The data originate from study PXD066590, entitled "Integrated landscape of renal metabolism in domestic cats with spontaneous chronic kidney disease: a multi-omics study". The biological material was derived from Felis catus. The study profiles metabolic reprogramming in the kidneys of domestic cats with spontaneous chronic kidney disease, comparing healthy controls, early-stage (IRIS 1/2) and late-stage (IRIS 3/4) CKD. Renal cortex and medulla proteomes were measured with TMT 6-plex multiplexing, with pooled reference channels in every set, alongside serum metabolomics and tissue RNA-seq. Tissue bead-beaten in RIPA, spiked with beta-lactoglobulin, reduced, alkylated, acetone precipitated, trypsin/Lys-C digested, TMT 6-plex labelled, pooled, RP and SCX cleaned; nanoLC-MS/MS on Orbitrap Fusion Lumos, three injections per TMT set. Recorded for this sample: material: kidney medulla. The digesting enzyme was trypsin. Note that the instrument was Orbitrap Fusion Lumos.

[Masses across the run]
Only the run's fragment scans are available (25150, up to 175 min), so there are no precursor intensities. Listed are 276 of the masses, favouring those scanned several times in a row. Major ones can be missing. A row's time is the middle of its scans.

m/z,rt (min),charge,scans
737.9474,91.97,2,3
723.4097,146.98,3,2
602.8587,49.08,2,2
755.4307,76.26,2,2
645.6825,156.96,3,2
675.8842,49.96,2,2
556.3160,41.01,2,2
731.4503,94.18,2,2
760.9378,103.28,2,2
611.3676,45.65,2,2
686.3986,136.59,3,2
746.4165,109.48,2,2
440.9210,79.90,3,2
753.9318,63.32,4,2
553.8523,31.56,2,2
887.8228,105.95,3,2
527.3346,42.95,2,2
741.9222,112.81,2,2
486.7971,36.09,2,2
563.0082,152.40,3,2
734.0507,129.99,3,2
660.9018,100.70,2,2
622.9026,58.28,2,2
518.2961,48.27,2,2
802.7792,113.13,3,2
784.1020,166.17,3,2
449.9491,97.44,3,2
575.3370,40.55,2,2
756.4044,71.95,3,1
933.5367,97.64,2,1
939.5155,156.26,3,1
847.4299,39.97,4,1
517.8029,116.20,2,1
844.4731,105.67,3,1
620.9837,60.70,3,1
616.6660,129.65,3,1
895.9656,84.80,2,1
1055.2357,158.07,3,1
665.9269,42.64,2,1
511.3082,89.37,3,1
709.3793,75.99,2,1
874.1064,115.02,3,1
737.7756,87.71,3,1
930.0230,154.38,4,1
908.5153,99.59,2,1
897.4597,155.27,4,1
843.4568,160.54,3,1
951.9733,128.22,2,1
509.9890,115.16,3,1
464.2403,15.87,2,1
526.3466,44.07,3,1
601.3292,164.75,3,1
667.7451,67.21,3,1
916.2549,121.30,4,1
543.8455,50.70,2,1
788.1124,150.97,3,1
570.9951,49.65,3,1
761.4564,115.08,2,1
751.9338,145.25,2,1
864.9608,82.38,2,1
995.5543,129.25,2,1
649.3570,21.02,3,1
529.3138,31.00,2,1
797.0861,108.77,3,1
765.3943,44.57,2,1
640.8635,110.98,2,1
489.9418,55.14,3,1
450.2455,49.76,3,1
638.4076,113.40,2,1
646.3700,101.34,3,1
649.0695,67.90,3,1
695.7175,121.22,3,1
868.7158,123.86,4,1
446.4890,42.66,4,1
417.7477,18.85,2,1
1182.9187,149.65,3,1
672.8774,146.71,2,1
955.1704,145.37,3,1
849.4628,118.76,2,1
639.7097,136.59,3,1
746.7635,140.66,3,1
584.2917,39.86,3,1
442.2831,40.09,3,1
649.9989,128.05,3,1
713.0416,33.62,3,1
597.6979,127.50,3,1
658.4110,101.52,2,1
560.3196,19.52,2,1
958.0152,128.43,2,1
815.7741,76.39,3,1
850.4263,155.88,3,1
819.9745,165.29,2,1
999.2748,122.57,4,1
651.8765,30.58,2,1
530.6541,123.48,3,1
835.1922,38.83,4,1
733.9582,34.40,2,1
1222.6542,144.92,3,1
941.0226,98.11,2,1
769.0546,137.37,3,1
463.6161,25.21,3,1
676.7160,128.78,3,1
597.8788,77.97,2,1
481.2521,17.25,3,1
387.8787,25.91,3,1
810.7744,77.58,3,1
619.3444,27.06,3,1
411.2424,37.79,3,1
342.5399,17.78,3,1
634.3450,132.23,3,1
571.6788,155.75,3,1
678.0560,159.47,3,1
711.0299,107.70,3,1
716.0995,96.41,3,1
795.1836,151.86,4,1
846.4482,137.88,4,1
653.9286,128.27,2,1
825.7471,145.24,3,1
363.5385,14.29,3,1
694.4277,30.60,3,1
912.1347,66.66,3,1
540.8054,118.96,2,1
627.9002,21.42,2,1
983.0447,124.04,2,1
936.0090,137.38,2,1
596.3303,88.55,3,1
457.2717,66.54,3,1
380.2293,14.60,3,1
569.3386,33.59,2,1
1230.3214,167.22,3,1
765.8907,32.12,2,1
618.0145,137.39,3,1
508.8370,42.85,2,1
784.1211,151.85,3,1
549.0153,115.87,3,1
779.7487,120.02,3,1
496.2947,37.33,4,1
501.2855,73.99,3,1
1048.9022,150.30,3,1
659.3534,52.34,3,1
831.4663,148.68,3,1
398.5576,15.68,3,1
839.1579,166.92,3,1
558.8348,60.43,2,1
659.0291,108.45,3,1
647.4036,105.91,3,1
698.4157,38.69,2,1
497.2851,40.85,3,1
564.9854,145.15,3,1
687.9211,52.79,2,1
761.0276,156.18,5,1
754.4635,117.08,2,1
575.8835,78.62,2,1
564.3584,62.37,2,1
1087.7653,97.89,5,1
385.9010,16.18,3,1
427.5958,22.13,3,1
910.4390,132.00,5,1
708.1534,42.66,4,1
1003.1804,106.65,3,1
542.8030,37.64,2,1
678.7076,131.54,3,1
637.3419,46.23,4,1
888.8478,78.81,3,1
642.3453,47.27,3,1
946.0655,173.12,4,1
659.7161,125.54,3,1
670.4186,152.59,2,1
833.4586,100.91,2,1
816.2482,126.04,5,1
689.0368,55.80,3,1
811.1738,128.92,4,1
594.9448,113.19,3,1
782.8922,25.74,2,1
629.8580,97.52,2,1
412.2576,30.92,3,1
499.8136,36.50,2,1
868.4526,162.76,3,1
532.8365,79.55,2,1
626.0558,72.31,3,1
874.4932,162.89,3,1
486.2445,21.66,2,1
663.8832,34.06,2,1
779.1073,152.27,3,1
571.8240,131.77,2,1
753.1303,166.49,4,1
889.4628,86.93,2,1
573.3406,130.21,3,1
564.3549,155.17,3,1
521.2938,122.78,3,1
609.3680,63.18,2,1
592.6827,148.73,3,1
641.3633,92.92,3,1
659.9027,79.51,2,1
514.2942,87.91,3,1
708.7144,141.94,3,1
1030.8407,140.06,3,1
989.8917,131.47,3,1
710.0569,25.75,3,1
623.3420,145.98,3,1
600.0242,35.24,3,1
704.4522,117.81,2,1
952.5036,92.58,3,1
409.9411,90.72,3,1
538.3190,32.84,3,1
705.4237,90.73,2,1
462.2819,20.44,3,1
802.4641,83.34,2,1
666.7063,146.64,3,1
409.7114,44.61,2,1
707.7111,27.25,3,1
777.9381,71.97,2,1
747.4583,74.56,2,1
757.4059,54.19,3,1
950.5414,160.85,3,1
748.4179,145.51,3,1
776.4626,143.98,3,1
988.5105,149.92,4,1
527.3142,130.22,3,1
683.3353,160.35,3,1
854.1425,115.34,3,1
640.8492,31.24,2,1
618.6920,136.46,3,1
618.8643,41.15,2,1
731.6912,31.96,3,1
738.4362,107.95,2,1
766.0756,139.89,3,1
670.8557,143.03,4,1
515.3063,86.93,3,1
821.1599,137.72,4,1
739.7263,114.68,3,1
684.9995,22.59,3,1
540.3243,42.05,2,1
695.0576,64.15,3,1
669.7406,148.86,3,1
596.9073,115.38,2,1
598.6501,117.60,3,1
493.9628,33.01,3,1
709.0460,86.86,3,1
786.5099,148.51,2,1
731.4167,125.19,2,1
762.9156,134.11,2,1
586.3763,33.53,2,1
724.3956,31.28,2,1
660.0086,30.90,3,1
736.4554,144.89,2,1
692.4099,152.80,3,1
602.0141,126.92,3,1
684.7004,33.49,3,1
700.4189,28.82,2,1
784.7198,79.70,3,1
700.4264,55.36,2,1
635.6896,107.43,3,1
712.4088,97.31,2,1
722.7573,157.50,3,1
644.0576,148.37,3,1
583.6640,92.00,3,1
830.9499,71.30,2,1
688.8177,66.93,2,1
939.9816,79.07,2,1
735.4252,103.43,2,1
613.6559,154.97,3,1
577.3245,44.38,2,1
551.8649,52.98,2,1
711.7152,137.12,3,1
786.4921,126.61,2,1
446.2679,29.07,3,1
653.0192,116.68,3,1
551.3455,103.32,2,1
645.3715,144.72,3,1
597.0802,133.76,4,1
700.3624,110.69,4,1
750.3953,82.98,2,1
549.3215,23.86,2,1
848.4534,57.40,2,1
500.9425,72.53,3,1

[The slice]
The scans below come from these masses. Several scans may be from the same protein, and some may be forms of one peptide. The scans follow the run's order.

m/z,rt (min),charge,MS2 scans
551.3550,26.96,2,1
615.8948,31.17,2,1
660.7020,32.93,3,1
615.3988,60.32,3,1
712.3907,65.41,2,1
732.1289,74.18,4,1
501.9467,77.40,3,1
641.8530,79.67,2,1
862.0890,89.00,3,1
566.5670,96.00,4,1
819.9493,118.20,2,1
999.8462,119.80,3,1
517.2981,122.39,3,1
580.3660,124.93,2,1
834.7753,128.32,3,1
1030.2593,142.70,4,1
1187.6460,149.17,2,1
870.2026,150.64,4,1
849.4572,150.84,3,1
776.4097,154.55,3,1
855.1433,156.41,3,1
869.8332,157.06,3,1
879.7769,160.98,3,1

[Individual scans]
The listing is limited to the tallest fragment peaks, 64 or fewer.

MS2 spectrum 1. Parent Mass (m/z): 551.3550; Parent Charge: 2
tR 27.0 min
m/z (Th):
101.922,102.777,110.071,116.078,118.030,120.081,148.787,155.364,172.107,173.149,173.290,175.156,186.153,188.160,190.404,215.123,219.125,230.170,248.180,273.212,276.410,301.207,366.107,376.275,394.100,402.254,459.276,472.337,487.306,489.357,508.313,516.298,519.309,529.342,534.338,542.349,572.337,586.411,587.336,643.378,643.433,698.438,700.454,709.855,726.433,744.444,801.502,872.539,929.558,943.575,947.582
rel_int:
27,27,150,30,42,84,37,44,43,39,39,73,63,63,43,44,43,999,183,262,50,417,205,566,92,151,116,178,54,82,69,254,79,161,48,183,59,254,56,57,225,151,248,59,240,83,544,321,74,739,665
Interpretation: (tmt)-ATGGPLK(tmt)
Match confidence: 99%
Peak identities: 376.275 -> y1; 489.357 -> y2; 586.411 -> y3; 643.433 -> y4; 700.454 -> y5; 801.502 -> y6; 301.207 -> b1; 402.254 -> b2; 459.276 -> b3; 516.298 -> b4; 726.433 -> b6; 472.337 -> y2-NH3; 273.212 -> a1; 698.438 -> a6; 542.349 -> p-H2O^2; 230.170 -> whole tag

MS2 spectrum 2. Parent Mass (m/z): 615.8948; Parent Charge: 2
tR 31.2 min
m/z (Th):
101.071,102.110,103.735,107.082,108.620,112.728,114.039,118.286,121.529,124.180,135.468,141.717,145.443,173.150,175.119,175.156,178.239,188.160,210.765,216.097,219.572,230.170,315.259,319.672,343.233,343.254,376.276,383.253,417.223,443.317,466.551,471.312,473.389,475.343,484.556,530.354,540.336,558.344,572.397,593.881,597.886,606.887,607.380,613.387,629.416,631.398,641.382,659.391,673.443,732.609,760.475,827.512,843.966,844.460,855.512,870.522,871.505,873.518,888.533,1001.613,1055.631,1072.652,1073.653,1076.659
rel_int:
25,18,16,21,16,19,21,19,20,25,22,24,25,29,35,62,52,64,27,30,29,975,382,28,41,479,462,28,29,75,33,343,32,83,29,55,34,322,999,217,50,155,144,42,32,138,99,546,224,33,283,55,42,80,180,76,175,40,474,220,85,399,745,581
Interpretation: (tmt)-IQSTPVK(tmt)
Match confidence: 99%
Peak identities: 376.276 -> y1; 475.343 -> y2; 572.397 -> y3; 673.443 -> y4; 760.475 -> y5; 888.533 -> y6; 343.254 -> b1; 471.312 -> b2; 558.344 -> b3; 659.391 -> b4; 855.512 -> b6; 870.522 -> y6-H2O; 871.505 -> y6-NH3; 540.336 -> b3-H2O; 641.382 -> b4-H2O; 315.259 -> a1; 443.317 -> a2; 530.354 -> a3; 631.398 -> a4; 827.512 -> a6; 606.887 -> p-H2O^2; 607.380 -> p-NH3^2; 216.097 -> QS internal; 101.071 -> imm. Q; 230.170 -> whole tag

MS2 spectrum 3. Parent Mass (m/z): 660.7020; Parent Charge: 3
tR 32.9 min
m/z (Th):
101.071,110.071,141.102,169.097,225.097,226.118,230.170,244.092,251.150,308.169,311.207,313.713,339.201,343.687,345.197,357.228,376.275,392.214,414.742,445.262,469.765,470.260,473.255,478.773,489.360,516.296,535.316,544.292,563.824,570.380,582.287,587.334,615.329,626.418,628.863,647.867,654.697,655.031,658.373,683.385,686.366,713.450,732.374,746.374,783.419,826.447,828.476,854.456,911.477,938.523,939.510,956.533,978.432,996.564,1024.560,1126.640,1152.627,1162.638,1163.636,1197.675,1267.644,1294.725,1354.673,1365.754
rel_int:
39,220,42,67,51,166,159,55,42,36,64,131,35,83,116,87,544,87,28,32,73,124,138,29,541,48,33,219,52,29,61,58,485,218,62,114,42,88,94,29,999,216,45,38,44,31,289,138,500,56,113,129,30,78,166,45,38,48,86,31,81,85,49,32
Interpretation: (tmt)-DQAAAPAGIQDSHLK(tmt)
Match confidence: 99%
Peak identities: 376.275 -> y1; 489.360 -> y2; 626.418 -> y3; 313.713 -> y3^2; 713.450 -> y4; 357.228 -> y4^2; 828.476 -> y5; 414.742 -> y5^2; 956.533 -> y6; 478.773 -> y6^2; 535.316 -> y7^2; 1126.640 -> y8; 563.824 -> y8^2; 1197.675 -> y9; 1294.725 -> y10; 647.867 -> y10^2; 1365.754 -> y11; 683.385 -> y11^2; 345.197 -> b1; 473.255 -> b2; 544.292 -> b3; 615.329 -> b4; 686.366 -> b5; 783.419 -> b6; 854.456 -> b7; 911.477 -> b8; 1024.560 -> b9; 1152.627 -> b10; 1267.644 -> b11; 1354.673 -> b12; 746.374 -> b13^2; 938.523 -> y6-H2O; 939.510 -> y6-NH3; 469.765 -> y6-H2O^2; 470.260 -> y6-NH3^2; 445.262 -> a2; 516.296 -> a3; 587.334 -> a4; 658.373 -> a5; 996.564 -> a9; 654.697 -> p-H2O^3; 655.031 -> p-NH3^3; 141.102 -> AP-CO internal; 169.097 -> AP internal; 225.097 -> SH internal; 226.118 -> PAG internal; 244.092 -> QD internal; 251.150 -> HL internal; 339.201 -> PAGI internal; 582.287 -> PAGIQD internal; 101.071 -> imm. Q; 110.071 -> imm. H; 230.170 -> whole tag

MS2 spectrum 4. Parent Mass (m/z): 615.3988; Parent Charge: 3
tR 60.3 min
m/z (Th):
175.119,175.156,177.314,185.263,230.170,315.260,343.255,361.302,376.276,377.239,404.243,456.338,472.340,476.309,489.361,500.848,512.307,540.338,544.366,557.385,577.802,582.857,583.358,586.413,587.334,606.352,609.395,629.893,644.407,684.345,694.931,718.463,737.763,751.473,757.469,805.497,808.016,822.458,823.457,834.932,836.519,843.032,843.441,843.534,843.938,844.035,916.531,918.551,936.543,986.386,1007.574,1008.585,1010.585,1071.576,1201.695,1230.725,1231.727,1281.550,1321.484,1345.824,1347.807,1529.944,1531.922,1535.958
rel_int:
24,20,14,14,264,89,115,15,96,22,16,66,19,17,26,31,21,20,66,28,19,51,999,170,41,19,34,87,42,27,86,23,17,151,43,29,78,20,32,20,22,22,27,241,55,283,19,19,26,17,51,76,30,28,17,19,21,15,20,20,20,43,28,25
Interpretation: (tmt)-IITAESGK(tmt)PLK(tmt)
Match confidence: 99%
Peak identities: 376.276 -> y1; 489.361 -> y2; 586.413 -> y3; 472.340 -> y4^2; 500.848 -> y5^2; 544.366 -> y6^2; 644.407 -> y8^2; 694.931 -> y9^2; 751.473 -> y10^2; 343.255 -> b1; 456.338 -> b2; 557.385 -> b3; 757.469 -> b5; 629.893 -> b8^2; 315.260 -> a1; 609.395 -> p-H2O^3; 230.170 -> whole tag

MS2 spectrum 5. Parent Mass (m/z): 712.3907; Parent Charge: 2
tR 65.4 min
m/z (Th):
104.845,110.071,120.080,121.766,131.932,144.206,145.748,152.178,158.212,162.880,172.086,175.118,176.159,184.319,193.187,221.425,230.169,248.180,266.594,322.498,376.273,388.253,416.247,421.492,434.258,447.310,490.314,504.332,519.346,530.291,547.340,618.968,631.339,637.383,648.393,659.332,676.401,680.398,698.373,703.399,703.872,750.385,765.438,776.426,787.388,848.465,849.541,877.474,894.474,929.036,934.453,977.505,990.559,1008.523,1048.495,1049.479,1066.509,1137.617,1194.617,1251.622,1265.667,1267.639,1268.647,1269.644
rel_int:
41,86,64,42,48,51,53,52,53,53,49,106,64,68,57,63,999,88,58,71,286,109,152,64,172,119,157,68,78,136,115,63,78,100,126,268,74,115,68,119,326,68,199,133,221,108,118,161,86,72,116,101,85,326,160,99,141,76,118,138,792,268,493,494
Interpretation: (tmt)-WNEQFNK(tmt)
Match confidence: 99%
Peak identities: 376.273 -> y1; 490.314 -> y2; 637.383 -> y3; 765.438 -> y4; 894.474 -> y5; 1008.523 -> y6; 416.247 -> b1; 530.291 -> b2; 659.332 -> b3; 787.388 -> b4; 934.453 -> b5; 1048.495 -> b6; 388.253 -> a1; 631.339 -> a3; 703.872 -> p-NH3^2; 120.080 -> imm. F; 230.169 -> whole tag

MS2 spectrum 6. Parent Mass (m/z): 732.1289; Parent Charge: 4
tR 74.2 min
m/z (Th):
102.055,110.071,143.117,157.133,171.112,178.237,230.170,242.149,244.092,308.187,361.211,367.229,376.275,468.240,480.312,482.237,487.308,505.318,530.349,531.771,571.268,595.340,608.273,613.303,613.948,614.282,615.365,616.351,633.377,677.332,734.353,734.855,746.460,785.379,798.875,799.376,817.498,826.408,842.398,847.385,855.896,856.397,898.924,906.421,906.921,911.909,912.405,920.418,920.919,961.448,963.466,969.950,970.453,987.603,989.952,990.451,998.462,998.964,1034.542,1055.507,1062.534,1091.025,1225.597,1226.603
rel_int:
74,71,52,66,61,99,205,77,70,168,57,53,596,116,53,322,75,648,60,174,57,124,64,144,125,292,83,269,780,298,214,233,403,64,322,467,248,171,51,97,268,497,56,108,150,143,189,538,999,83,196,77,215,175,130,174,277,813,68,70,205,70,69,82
Interpretation: (tmt)-HIDC(cam)AHVYQNENEVGLAIQEK(tmt)
Match confidence: 99%
Peak identities: 376.275 -> y1; 505.318 -> y2; 633.377 -> y3; 746.460 -> y4; 817.498 -> y5; 987.603 -> y7; 367.229 -> b1; 480.312 -> b2; 595.340 -> b3; 826.408 -> b5; 963.466 -> b6; 482.237 -> b6^2; 1062.534 -> b7; 531.771 -> b7^2; 1225.597 -> b8; 613.303 -> b8^2; 677.332 -> b9^2; 734.353 -> b10^2; 798.875 -> b11^2; 855.896 -> b12^2; 920.418 -> b13^2; 613.948 -> b13^3; 969.950 -> b14^2; 998.462 -> b15^2; 487.308 -> y2-H2O; 615.365 -> y3-H2O; 616.351 -> y3-NH3; 308.187 -> y3-H2O^2; 847.385 -> b12-NH3^2; 911.909 -> b13-NH3^2; 989.952 -> b15-NH3^2; 1034.542 -> a7; 143.117 -> GL-CO internal; 171.112 -> GL internal; 242.149 -> IQ internal; 244.092 -> NE internal; 102.055 -> imm. E; 110.071 -> imm. H; 230.170 -> whole tag; 734.855 -> b10^2 isotope; 799.376 -> b11^2 isotope; 856.397 -> b12^2 isotope; 912.405 -> b13-NH3^2 isotope; 920.919 -> b13^2 isotope; 990.451 -> b15-NH3^2 isotope; 1226.603 -> b8 isotope

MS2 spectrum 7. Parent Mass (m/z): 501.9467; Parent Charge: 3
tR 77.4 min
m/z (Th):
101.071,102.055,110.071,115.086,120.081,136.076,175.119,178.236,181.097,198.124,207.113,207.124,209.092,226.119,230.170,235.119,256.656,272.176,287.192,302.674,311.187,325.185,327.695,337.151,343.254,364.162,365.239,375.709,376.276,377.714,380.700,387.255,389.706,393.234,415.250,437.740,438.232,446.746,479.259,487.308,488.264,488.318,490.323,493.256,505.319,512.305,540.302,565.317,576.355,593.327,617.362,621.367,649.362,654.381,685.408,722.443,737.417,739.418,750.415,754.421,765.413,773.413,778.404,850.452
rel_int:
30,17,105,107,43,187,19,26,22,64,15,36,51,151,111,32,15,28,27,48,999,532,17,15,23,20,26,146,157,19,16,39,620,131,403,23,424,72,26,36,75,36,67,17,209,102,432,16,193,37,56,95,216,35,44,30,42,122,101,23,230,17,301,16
Interpretation: (tmt)-YFPQYAEK(tmt)
Match confidence: 99%
Peak identities: 376.276 -> y1; 505.319 -> y2; 576.355 -> y3; 739.418 -> y4; 393.234 -> b1; 540.302 -> b2; 765.413 -> b4; 487.308 -> y2-H2O; 850.452 -> y5-NH3; 365.239 -> a1; 512.305 -> a2; 737.417 -> a4; 101.071 -> imm. Q; 102.055 -> imm. E; 120.081 -> imm. F; 136.076 -> imm. Y; 230.170 -> whole tag

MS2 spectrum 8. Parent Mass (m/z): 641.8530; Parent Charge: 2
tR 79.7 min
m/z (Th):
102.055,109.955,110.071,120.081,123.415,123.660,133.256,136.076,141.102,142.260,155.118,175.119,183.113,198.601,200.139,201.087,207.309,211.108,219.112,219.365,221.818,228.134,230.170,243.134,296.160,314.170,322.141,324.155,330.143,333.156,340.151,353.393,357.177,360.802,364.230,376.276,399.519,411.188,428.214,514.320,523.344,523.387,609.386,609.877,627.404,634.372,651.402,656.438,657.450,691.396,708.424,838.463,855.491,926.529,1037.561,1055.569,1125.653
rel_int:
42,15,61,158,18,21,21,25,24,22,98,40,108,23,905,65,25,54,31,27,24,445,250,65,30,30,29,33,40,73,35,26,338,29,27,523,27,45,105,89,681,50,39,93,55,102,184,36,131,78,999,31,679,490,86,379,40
Interpretation: NIEAFGQFK(tmt)
Match confidence: 99%
Peak identities: 376.276 -> y1; 523.344 -> y2; 651.402 -> y3; 708.424 -> y4; 855.491 -> y5; 926.529 -> y6; 1055.569 -> y7; 228.134 -> b2; 357.177 -> b3; 428.214 -> b4; 634.372 -> y3-NH3; 691.396 -> y4-NH3; 838.463 -> y5-NH3; 1037.561 -> y7-H2O; 211.108 -> b2-NH3; 340.151 -> b3-NH3; 411.188 -> b4-NH3; 200.139 -> a2; 201.087 -> EA internal; 219.112 -> AF internal; 243.134 -> IE internal; 296.160 -> IEA-H2O internal; 314.170 -> IEA internal; 333.156 -> FGQ internal; 102.055 -> imm. E; 120.081 -> imm. F; 230.170 -> whole tag

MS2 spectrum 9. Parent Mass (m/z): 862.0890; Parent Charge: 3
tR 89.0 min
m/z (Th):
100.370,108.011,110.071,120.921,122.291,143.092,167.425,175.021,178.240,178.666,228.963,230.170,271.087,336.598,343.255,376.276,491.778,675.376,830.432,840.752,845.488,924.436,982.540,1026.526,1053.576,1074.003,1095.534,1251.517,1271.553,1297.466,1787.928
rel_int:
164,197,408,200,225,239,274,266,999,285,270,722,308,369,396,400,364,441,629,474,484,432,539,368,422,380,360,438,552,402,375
Interpretation: (tmt)-TVYGGGC(cam)SEMLM(ox)AHAVTQLASR
Match confidence: 70%
Other candidates: (tmt)-TVYGGGC(cam)SEM(ox)LMAHAVTQLASR (prob. 20%)
Localization is not certain.
Peak identities, taking the likeliest candidate: 675.376 -> y6; 845.488 -> y8; 982.540 -> y9; 491.778 -> y9^2; 1053.576 -> y10; 924.436 -> b7; 1271.553 -> b10; 840.752 -> p-CH4SO^3; 110.071 -> imm. H; 230.170 -> whole tag

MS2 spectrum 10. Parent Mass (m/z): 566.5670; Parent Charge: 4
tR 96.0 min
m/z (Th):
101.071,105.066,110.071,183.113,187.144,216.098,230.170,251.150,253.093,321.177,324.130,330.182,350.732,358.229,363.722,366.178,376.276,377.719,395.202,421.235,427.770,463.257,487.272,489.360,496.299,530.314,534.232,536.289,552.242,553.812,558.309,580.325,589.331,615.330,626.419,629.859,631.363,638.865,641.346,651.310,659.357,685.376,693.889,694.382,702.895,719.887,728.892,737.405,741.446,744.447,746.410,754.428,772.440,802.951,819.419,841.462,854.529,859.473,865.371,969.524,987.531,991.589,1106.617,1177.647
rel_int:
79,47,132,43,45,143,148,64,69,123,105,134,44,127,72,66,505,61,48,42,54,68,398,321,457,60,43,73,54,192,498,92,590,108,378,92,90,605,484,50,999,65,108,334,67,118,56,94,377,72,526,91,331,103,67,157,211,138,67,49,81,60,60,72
Interpretation: (tmt)-QEATLSQVADHLDHIK(tmt)
Match confidence: 99%
Peak identities: 376.276 -> y1; 489.360 -> y2; 626.419 -> y3; 741.446 -> y4; 854.529 -> y5; 427.770 -> y5^2; 991.589 -> y6; 496.299 -> y6^2; 1106.617 -> y7; 553.812 -> y7^2; 1177.647 -> y8; 589.331 -> y8^2; 638.865 -> y9^2; 702.895 -> y10^2; 746.410 -> y11^2; 802.951 -> y12^2; 358.229 -> b1; 487.272 -> b2; 558.309 -> b3; 659.357 -> b4; 772.440 -> b5; 859.473 -> b6; 987.531 -> b7; 819.419 -> b13^2; 580.325 -> y8-H2O^2; 629.859 -> y9-H2O^2; 693.889 -> y10-H2O^2; 694.382 -> y10-NH3^2; 737.405 -> y11-H2O^2; 641.346 -> b4-H2O; 754.428 -> b5-H2O; 841.462 -> b6-H2O; 969.524 -> b7-H2O; 530.314 -> a3; 631.363 -> a4; 744.447 -> a5; 216.098 -> SQ internal; 251.150 -> HL internal; 253.093 -> DH internal; 324.130 -> ADH internal; 366.178 -> DHL internal; 101.071 -> imm. Q; 110.071 -> imm. H; 230.170 -> whole tag

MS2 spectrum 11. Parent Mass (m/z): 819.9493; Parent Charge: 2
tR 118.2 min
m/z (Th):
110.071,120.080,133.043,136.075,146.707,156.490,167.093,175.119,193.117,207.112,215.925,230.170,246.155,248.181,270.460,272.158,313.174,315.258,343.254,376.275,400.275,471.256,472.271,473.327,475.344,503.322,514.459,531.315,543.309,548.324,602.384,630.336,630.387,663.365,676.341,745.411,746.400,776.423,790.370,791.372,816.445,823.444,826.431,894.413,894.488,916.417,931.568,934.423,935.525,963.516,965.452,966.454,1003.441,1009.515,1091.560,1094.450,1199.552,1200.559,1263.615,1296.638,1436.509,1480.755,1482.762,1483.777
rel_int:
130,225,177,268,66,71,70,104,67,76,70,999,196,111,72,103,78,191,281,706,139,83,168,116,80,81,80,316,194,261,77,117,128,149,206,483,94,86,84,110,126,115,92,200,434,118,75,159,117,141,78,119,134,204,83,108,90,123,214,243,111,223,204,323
Interpretation: (tmt)-LGMVDAFQGDK(tmt)
Match confidence: 99%
Peak identities: 376.275 -> y1; 548.324 -> y3; 823.444 -> y5; 894.488 -> y6; 1009.515 -> y7; 1296.638 -> y10; 343.254 -> b1; 400.275 -> b2; 531.315 -> b3; 630.387 -> b4; 745.411 -> b5; 816.445 -> b6; 963.516 -> b7; 1263.615 -> b10; 315.258 -> a1; 503.322 -> a3; 935.525 -> a7; 120.080 -> imm. F; 230.170 -> whole tag

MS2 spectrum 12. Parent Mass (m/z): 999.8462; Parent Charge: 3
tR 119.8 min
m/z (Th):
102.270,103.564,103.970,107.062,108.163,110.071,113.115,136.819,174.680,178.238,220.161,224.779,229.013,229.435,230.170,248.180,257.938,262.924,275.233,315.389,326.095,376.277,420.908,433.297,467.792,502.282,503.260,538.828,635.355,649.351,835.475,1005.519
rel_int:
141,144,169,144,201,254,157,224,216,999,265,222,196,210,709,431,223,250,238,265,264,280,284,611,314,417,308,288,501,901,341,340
Interpretation: (tmt)-NSAFPTGTMVVASSGWTTHSISDGK(tmt) as its M+1 isotope
Match confidence: 90%
Peak identities: 376.277 -> y1; 433.297 -> y2; 635.355 -> y4; 835.475 -> y6; 502.282 -> b3; 649.351 -> b4; 1005.519 -> b8; 110.071 -> imm. H; 230.170 -> whole tag

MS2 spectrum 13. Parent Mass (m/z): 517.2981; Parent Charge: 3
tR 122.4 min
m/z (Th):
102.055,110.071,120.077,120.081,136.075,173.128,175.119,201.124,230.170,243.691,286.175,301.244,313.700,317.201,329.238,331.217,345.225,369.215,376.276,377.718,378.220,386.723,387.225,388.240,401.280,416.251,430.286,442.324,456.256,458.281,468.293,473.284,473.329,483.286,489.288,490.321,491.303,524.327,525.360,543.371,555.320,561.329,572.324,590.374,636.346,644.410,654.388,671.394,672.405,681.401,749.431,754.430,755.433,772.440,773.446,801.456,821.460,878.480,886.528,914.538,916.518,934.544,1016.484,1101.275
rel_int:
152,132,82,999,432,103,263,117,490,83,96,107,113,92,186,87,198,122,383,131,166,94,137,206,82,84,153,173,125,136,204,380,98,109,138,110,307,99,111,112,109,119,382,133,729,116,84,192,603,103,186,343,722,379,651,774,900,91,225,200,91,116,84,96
Interpretation: (tmt)-VLTEELYQAVR
Match confidence: 99%
Peak identities: 175.119 -> y1; 345.225 -> y3; 473.284 -> y4; 636.346 -> y5; 749.431 -> y6; 878.480 -> y7; 329.238 -> b1; 442.324 -> b2; 543.371 -> b3; 801.456 -> b5; 914.538 -> b6; 456.256 -> y4-NH3; 525.360 -> b3-H2O; 301.244 -> a1; 102.055 -> imm. E; 136.075 -> imm. Y; 230.170 -> whole tag

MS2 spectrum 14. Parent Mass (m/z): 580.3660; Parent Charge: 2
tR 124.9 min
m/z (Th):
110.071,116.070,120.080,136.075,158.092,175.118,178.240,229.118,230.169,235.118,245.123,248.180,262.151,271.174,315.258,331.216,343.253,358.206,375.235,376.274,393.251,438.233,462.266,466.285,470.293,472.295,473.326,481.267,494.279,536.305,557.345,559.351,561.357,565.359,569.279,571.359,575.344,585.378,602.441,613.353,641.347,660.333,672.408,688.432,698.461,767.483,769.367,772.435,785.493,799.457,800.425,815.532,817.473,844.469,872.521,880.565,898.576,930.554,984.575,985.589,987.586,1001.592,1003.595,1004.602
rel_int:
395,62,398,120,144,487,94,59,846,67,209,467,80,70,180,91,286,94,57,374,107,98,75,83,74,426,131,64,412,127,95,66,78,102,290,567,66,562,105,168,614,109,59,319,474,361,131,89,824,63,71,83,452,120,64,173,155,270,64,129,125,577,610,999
Interpretation: (tmt)-LELLSLSR
Match confidence: 99%
Peak identities: 175.118 -> y1; 262.151 -> y2; 375.235 -> y3; 462.266 -> y4; 575.344 -> y5; 688.432 -> y6; 817.473 -> y7; 343.253 -> b1; 472.295 -> b2; 585.378 -> b3; 698.461 -> b4; 785.493 -> b5; 898.576 -> b6; 158.092 -> y1-NH3; 245.123 -> y2-NH3; 358.206 -> y3-NH3; 799.457 -> y7-H2O; 767.483 -> b5-H2O; 880.565 -> b6-H2O; 315.258 -> a1; 571.359 -> p-H2O^2; 230.169 -> whole tag

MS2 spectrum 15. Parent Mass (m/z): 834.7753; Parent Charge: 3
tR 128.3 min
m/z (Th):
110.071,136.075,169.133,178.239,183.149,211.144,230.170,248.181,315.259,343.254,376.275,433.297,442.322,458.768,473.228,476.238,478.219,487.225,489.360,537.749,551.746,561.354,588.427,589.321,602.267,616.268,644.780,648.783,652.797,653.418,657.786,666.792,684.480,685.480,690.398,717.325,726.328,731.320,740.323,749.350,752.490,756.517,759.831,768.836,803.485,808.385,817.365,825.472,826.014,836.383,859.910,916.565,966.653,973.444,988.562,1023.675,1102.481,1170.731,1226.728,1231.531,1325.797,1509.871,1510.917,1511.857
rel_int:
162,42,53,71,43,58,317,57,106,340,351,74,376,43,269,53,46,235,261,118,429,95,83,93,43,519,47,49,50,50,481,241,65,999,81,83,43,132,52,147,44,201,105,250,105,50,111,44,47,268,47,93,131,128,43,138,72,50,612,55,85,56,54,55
Interpretation: (tmt)-DMLC(cam)SHEETFGPLAPVIK(tmt)
Match confidence: 99%
Peak identities: 376.275 -> y1; 489.360 -> y2; 588.427 -> y3; 685.480 -> y4; 756.517 -> y5; 966.653 -> y7; 1023.675 -> y8; 476.238 -> b2; 589.321 -> b3; 749.350 -> b4; 836.383 -> b5; 973.444 -> b6; 487.225 -> b6^2; 1102.481 -> b7; 551.746 -> b7^2; 1231.531 -> b8; 616.268 -> b8^2; 666.792 -> b9^2; 740.323 -> b10^2; 768.836 -> b11^2; 817.365 -> b12^2; 1511.857 -> y12-H2O; 478.219 -> b6-H2O^2; 657.786 -> b9-H2O^2; 731.320 -> b10-H2O^2; 759.831 -> b11-H2O^2; 808.385 -> a5; 183.149 -> PL-CO internal; 211.144 -> PL internal; 110.071 -> imm. H; 230.170 -> whole tag

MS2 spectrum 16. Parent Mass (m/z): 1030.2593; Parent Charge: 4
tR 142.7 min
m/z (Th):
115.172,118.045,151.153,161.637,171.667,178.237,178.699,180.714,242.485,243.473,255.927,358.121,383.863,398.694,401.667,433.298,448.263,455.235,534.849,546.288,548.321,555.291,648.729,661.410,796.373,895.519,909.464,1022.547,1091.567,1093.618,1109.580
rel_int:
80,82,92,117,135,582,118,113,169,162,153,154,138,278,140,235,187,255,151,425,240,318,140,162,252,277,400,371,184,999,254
Interpretation: (tmt)-HDQEGLLSMANAGC(cam)NTN(deam)GSQFFITTVPTPHLDGK(tmt) as its M+1 isotope
Match confidence: 65%
Other candidates: (tmt)-HDQEGLLSMANAGC(cam)N(deam)TNGSQFFITTVPTPHLDGK(tmt) as its M+1 isotope (prob. 10%); (tmt)-HDQEGLLSMAN(deam)AGC(cam)NTNGSQFFITTVPTPHLDGK(tmt) as its M+1 isotope (prob. 10%)
Peak identities, taking the likeliest candidate: 433.298 -> y2; 548.321 -> y3; 661.410 -> y4; 895.519 -> y6; 448.263 -> y6^2; 1093.618 -> y8; 796.373 -> b5; 398.694 -> b5^2; 909.464 -> b6; 455.235 -> b6^2; 1022.547 -> b7; 1109.580 -> b8; 555.291 -> b8^2; 1091.567 -> b8-H2O; 546.288 -> b8-H2O^2

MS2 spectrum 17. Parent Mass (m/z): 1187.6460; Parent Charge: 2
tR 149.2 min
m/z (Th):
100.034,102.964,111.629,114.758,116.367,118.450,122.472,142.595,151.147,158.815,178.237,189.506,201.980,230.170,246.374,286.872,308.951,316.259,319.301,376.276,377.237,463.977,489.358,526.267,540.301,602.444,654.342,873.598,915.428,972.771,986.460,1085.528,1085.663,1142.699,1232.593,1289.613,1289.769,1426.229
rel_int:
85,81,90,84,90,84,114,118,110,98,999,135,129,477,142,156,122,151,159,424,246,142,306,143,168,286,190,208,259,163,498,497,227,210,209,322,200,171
Interpretation: (tmt)-FYNTC(cam)AVFGPDGTLLIK(tmt)
Match confidence: 99%
Peak identities: 376.276 -> y1; 489.358 -> y2; 602.444 -> y3; 873.598 -> y6; 1085.663 -> y8; 1142.699 -> y9; 1289.769 -> y10; 377.237 -> b1; 540.301 -> b2; 654.342 -> b3; 915.428 -> b5; 986.460 -> b6; 1085.528 -> b7; 1232.593 -> b8; 1289.613 -> b9; 230.170 -> whole tag

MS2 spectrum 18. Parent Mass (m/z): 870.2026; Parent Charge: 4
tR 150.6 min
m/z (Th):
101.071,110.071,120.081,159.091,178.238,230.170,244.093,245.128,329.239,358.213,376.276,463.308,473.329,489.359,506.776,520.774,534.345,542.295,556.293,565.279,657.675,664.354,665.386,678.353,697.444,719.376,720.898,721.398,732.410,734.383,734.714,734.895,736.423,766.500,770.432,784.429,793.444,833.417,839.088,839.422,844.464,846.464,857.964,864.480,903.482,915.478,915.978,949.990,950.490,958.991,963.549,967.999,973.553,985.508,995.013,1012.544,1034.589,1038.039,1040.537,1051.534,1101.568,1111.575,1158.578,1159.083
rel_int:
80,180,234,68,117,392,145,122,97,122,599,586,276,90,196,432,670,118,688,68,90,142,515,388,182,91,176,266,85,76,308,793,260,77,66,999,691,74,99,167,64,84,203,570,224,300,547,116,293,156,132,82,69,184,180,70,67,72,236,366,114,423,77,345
Interpretation: (tmt)-VSMELGGHAPFIVFDSANVDQAVAGAMASK(tmt)
Match confidence: 99%
Peak identities: 376.276 -> y1; 463.308 -> y2; 534.345 -> y3; 665.386 -> y4; 736.423 -> y5; 793.444 -> y6; 864.480 -> y7; 963.549 -> y8; 1034.589 -> y9; 329.239 -> b1; 846.464 -> b6; 903.482 -> b7; 1040.537 -> b8; 520.774 -> b8^2; 1111.575 -> b9; 556.293 -> b9^2; 678.353 -> b11^2; 734.895 -> b12^2; 784.429 -> b13^2; 857.964 -> b14^2; 915.478 -> b15^2; 958.991 -> b16^2; 1051.534 -> b18^2; 1158.578 -> b20^2; 949.990 -> b16-H2O^2; 985.508 -> b17-H2O^2; 1012.544 -> a8; 244.093 -> DQ internal; 245.128 -> PF internal; 358.213 -> PFI internal; 719.376 -> PFIVFD internal; 101.071 -> imm. Q; 110.071 -> imm. H; 120.081 -> imm. F; 230.170 -> whole tag; 915.978 -> b15^2 isotope

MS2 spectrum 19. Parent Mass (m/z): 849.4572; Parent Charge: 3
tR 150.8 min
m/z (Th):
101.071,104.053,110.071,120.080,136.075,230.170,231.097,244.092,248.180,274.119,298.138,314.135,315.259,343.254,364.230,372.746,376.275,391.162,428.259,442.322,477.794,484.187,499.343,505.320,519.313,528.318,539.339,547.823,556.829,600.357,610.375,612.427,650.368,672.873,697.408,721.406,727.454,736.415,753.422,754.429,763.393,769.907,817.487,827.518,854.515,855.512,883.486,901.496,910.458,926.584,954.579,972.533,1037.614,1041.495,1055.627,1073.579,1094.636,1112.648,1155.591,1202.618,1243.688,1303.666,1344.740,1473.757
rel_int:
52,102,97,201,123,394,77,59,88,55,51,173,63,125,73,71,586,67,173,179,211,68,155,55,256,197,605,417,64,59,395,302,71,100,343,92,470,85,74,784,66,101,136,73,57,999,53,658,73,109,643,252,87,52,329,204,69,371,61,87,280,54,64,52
Interpretation: (tmt)-IVGLDQVTGMTETAFGSAYK(tmt)
Match confidence: 99%
Peak identities: 376.275 -> y1; 539.339 -> y2; 610.375 -> y3; 697.408 -> y4; 754.429 -> y5; 901.496 -> y6; 972.533 -> y7; 1073.579 -> y8; 1202.618 -> y9; 1303.666 -> y10; 910.458 -> y15^2; 343.254 -> b1; 442.322 -> b2; 499.343 -> b3; 612.427 -> b4; 727.454 -> b5; 855.512 -> b6; 954.579 -> b7; 1055.627 -> b8; 1112.648 -> b9; 1243.688 -> b10; 1344.740 -> b11; 736.415 -> y5-H2O; 883.486 -> y6-H2O; 1037.614 -> b8-H2O; 1094.636 -> b9-H2O; 315.259 -> a1; 827.518 -> a6; 926.584 -> a7; 231.097 -> TE internal; 244.092 -> DQ internal; 391.162 -> TGMT internal; 101.071 -> imm. Q; 104.053 -> imm. M; 120.080 -> imm. F; 136.075 -> imm. Y; 230.170 -> whole tag

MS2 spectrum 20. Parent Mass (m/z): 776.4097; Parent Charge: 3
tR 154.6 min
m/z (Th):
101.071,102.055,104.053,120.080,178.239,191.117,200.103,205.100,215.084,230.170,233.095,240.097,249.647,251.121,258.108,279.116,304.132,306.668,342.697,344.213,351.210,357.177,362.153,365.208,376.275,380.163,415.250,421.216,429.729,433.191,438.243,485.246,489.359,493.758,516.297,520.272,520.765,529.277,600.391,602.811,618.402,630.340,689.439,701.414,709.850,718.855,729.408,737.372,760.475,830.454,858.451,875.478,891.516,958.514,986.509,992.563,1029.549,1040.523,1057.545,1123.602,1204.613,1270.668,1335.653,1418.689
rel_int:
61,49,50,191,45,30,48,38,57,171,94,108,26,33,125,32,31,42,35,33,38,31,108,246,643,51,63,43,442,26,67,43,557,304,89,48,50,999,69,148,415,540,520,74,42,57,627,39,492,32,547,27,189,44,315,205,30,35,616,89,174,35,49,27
Interpretation: (tmt)-NATNVEQAFMTMAAEIK(tmt)
Match confidence: 99%
Peak identities: 376.275 -> y1; 489.359 -> y2; 618.402 -> y3; 689.439 -> y4; 760.475 -> y5; 891.516 -> y6; 992.563 -> y7; 1123.602 -> y8; 1270.668 -> y9; 344.213 -> b1; 415.250 -> b2; 516.297 -> b3; 630.340 -> b4; 729.408 -> b5; 858.451 -> b6; 986.509 -> b7; 1057.545 -> b8; 1204.613 -> b9; 1335.653 -> b10; 600.391 -> y3-H2O; 1040.523 -> b8-NH3; 1418.689 -> b11-H2O; 701.414 -> a5; 830.454 -> a6; 958.514 -> a7; 1029.549 -> a8; 200.103 -> QA internal; 205.100 -> MT-CO internal; 215.084 -> MT-H2O internal; 233.095 -> MT internal; 240.097 -> EQ-H2O internal; 251.121 -> FM-CO internal; 258.108 -> EQ internal; 279.116 -> FM internal; 304.132 -> TMA internal; 357.177 -> VEQ internal; 362.153 -> FMT-H2O internal; 380.163 -> FMT internal; 101.071 -> imm. Q; 102.055 -> imm. E; 104.053 -> imm. M; 120.080 -> imm. F; 230.170 -> whole tag

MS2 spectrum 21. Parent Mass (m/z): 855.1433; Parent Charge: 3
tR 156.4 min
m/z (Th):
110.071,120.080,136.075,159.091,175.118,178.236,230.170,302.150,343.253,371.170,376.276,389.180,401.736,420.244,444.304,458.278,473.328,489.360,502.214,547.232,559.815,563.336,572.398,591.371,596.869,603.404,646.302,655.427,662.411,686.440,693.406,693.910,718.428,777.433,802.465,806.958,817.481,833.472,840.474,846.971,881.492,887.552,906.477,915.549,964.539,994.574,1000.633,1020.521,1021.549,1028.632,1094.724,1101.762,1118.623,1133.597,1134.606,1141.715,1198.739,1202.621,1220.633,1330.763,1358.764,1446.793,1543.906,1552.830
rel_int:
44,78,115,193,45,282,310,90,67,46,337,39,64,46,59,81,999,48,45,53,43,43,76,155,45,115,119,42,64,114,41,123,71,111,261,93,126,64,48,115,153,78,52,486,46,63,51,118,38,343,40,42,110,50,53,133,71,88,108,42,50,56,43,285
Interpretation: (tmt)-LTFPGGLLIGC(cam)SPGFMNVPK(tmt)
Match confidence: 99%
Peak identities: 376.276 -> y1; 473.328 -> y2; 572.398 -> y3; 686.440 -> y4; 817.481 -> y5; 1118.623 -> y8; 559.815 -> y8^2; 343.253 -> b1; 444.304 -> b2; 591.371 -> b3; 802.465 -> b6; 915.549 -> b7; 1028.632 -> b8; 1141.715 -> b9; 1198.739 -> b10; 1358.764 -> b11; 887.552 -> a7; 1000.633 -> a8; 302.150 -> FPG internal; 389.180 -> SPGF internal; 547.232 -> PGFMN internal; 646.302 -> PGFMNV internal; 120.080 -> imm. F; 230.170 -> whole tag

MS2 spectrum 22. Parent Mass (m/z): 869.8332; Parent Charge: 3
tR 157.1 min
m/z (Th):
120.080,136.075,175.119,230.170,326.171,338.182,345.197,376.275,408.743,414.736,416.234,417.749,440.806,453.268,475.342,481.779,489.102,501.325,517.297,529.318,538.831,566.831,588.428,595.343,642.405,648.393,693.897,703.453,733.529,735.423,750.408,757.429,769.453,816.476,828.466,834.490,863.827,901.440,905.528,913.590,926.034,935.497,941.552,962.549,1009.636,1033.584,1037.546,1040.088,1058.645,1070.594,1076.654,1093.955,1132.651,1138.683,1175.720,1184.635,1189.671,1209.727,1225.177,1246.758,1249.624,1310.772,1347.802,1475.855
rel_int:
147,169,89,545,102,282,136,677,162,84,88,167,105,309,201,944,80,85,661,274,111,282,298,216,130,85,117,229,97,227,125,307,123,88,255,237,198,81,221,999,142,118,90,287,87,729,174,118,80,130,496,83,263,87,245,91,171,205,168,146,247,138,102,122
Interpretation: (tmt)-DAILDALENLTAEEFK(tmt)K(tmt)
Match confidence: 99%
Peak identities: 376.275 -> y1; 733.529 -> y2; 440.806 -> y3^2; 1009.636 -> y4; 1138.683 -> y5; 1209.727 -> y6; 1310.772 -> y7; 769.453 -> y9^2; 926.034 -> y12^2; 1040.088 -> y14^2; 345.197 -> b1; 416.234 -> b2; 529.318 -> b3; 642.405 -> b4; 757.429 -> b5; 828.466 -> b6; 941.552 -> b7; 1070.594 -> b8; 1184.635 -> b9; 501.325 -> a3; 863.827 -> p-H2O^3; 120.080 -> imm. F; 230.170 -> whole tag

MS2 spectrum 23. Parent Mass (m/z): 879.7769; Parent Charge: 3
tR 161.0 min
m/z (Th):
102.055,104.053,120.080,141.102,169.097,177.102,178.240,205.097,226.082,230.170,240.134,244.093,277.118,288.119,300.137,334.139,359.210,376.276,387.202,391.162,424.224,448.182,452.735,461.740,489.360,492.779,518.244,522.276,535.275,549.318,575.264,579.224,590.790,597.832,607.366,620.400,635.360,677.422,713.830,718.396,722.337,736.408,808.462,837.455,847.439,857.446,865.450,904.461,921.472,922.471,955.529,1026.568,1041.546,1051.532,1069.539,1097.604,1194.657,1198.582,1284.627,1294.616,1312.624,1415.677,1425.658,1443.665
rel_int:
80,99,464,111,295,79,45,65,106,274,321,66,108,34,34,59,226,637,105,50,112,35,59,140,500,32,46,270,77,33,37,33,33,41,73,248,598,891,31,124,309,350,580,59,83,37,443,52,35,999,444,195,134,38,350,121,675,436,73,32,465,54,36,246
Interpretation: (tmt)-EYITEGFENMPAAFMGMLK(tmt)
Match confidence: 99%
Peak identities: 376.276 -> y1; 489.360 -> y2; 620.400 -> y3; 677.422 -> y4; 808.462 -> y5; 955.529 -> y6; 1026.568 -> y7; 1097.604 -> y8; 1194.657 -> y9; 597.832 -> y9^2; 359.210 -> b1; 522.276 -> b2; 635.360 -> b3; 736.408 -> b4; 865.450 -> b5; 922.471 -> b6; 1069.539 -> b7; 1198.582 -> b8; 1312.624 -> b9; 1443.665 -> b10; 718.396 -> b4-H2O; 847.439 -> b5-H2O; 904.461 -> b6-H2O; 1051.532 -> b7-H2O; 1294.616 -> b9-H2O; 1425.658 -> b10-H2O; 607.366 -> a3; 837.455 -> a5; 1041.546 -> a7; 1284.627 -> a9; 1415.677 -> a10; 141.102 -> PA-CO internal; 169.097 -> PA internal; 177.102 -> GF-CO internal; 205.097 -> GF internal; 226.082 -> EN-H2O internal; 240.134 -> PAA internal; 244.093 -> EN internal; 277.118 -> FE internal; 288.119 -> TEG internal; 300.137 -> MPA internal; 334.139 -> EGF internal; 387.202 -> PAAF internal; 391.162 -> FEN internal; 448.182 -> GFEN internal; 518.244 -> PAAFM internal; 575.264 -> PAAFMG internal; 102.055 -> imm. E; 104.053 -> imm. M; 120.080 -> imm. F; 230.170 -> whole tag

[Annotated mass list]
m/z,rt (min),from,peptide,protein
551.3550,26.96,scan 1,(tmt)-ATGGPLK(tmt),THYN1
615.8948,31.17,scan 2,(tmt)-IQSTPVK(tmt),RAB1A
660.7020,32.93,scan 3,(tmt)-DQAAAPAGIQDSHLK(tmt),PYCARD
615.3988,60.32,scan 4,(tmt)-IITAESGK(tmt)PLK(tmt),ALDH5A1
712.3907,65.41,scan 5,(tmt)-WNEQFNK(tmt),SERPINB9
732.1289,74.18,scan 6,(tmt)-HIDC(cam)AHVYQNENEVGLAIQEK(tmt),AKR1B1
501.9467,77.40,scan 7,(tmt)-YFPQYAEK(tmt),NIT2
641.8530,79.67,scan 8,NIEAFGQFK(tmt),Complement component C9 (A0ABI8A5A3)
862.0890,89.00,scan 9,(tmt)-TVYGGGC(cam)SEMLM(ox)AHAVTQLASR (site uncertain),CCT2
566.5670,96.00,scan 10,(tmt)-QEATLSQVADHLDHIK(tmt),DPEP1
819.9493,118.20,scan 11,(tmt)-LGMVDAFQGDK(tmt),SERPINB9
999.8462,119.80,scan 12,(tmt)-NSAFPTGTMVVASSGWTTHSISDGK(tmt) as its M+1 isotope,PTGR1
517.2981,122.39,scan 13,(tmt)-VLTEELYQAVR,PYCARD
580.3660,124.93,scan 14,(tmt)-LELLSLSR,CPN2
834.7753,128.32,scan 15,(tmt)-DMLC(cam)SHEETFGPLAPVIK(tmt),ALDH5A1
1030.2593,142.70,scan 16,(tmt)-HDQEGLLSMANAGC(cam)NTN(deam)GSQFFITTVPTPHLDGK(tmt) as its M+1 isotope (uncertain),PPID
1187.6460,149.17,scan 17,(tmt)-FYNTC(cam)AVFGPDGTLLIK(tmt),NIT2
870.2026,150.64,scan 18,(tmt)-VSMELGGHAPFIVFDSANVDQAVAGAMASK(tmt),ALDH5A1
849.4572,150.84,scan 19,(tmt)-IVGLDQVTGMTETAFGSAYK(tmt),MYH10
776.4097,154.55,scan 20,(tmt)-NATNVEQAFMTMAAEIK(tmt),a variant or close relative of RAB1A
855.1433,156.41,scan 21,(tmt)-LTFPGGLLIGC(cam)SPGFMNVPK(tmt),ETFDH
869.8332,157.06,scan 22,(tmt)-DAILDALENLTAEEFK(tmt)K(tmt),PYCARD
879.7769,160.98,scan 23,(tmt)-EYITEGFENMPAAFMGMLK(tmt),PTGR1

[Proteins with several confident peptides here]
- Scans 2 and 20: 2 peptides of small monomeric GTPase (RAB1A, A0ABI7ZMN3) or of its close relatives.
- Scans 3, 13 and 22: 3 peptides of PYD and CARD domain containing (PYCARD, A0ABI7YZT8). These scans cover residues 6-22, 92-106 and 140-150 of its 195 residues.
- Scans 4, 15 and 18: 3 peptides of Succinate-semialdehyde dehydrogenase (ALDH5A1, A0ABI7ZDB1). These scans cover residues 129-139, 291-320 and 419-436 of its 523 residues.
- Scans 5 and 11: 2 peptides of Serpin domain-containing protein (SERPINB9, A0ABI7XTT4). These scans cover residues 243-249 and 359-369 of its 447 residues.
- Scans 7 and 17: 2 peptides of Omega-amidase NIT2 (NIT2, A0ABI7X8I0). These scans cover residues 51-58 and 91-107 of its 274 residues.
- Scans 12 and 23: 2 peptides of Prostaglandin reductase 1 (PTGR1, A0ABI7WHF4). These scans cover residues 83-107 and 307-325 of its 336 residues.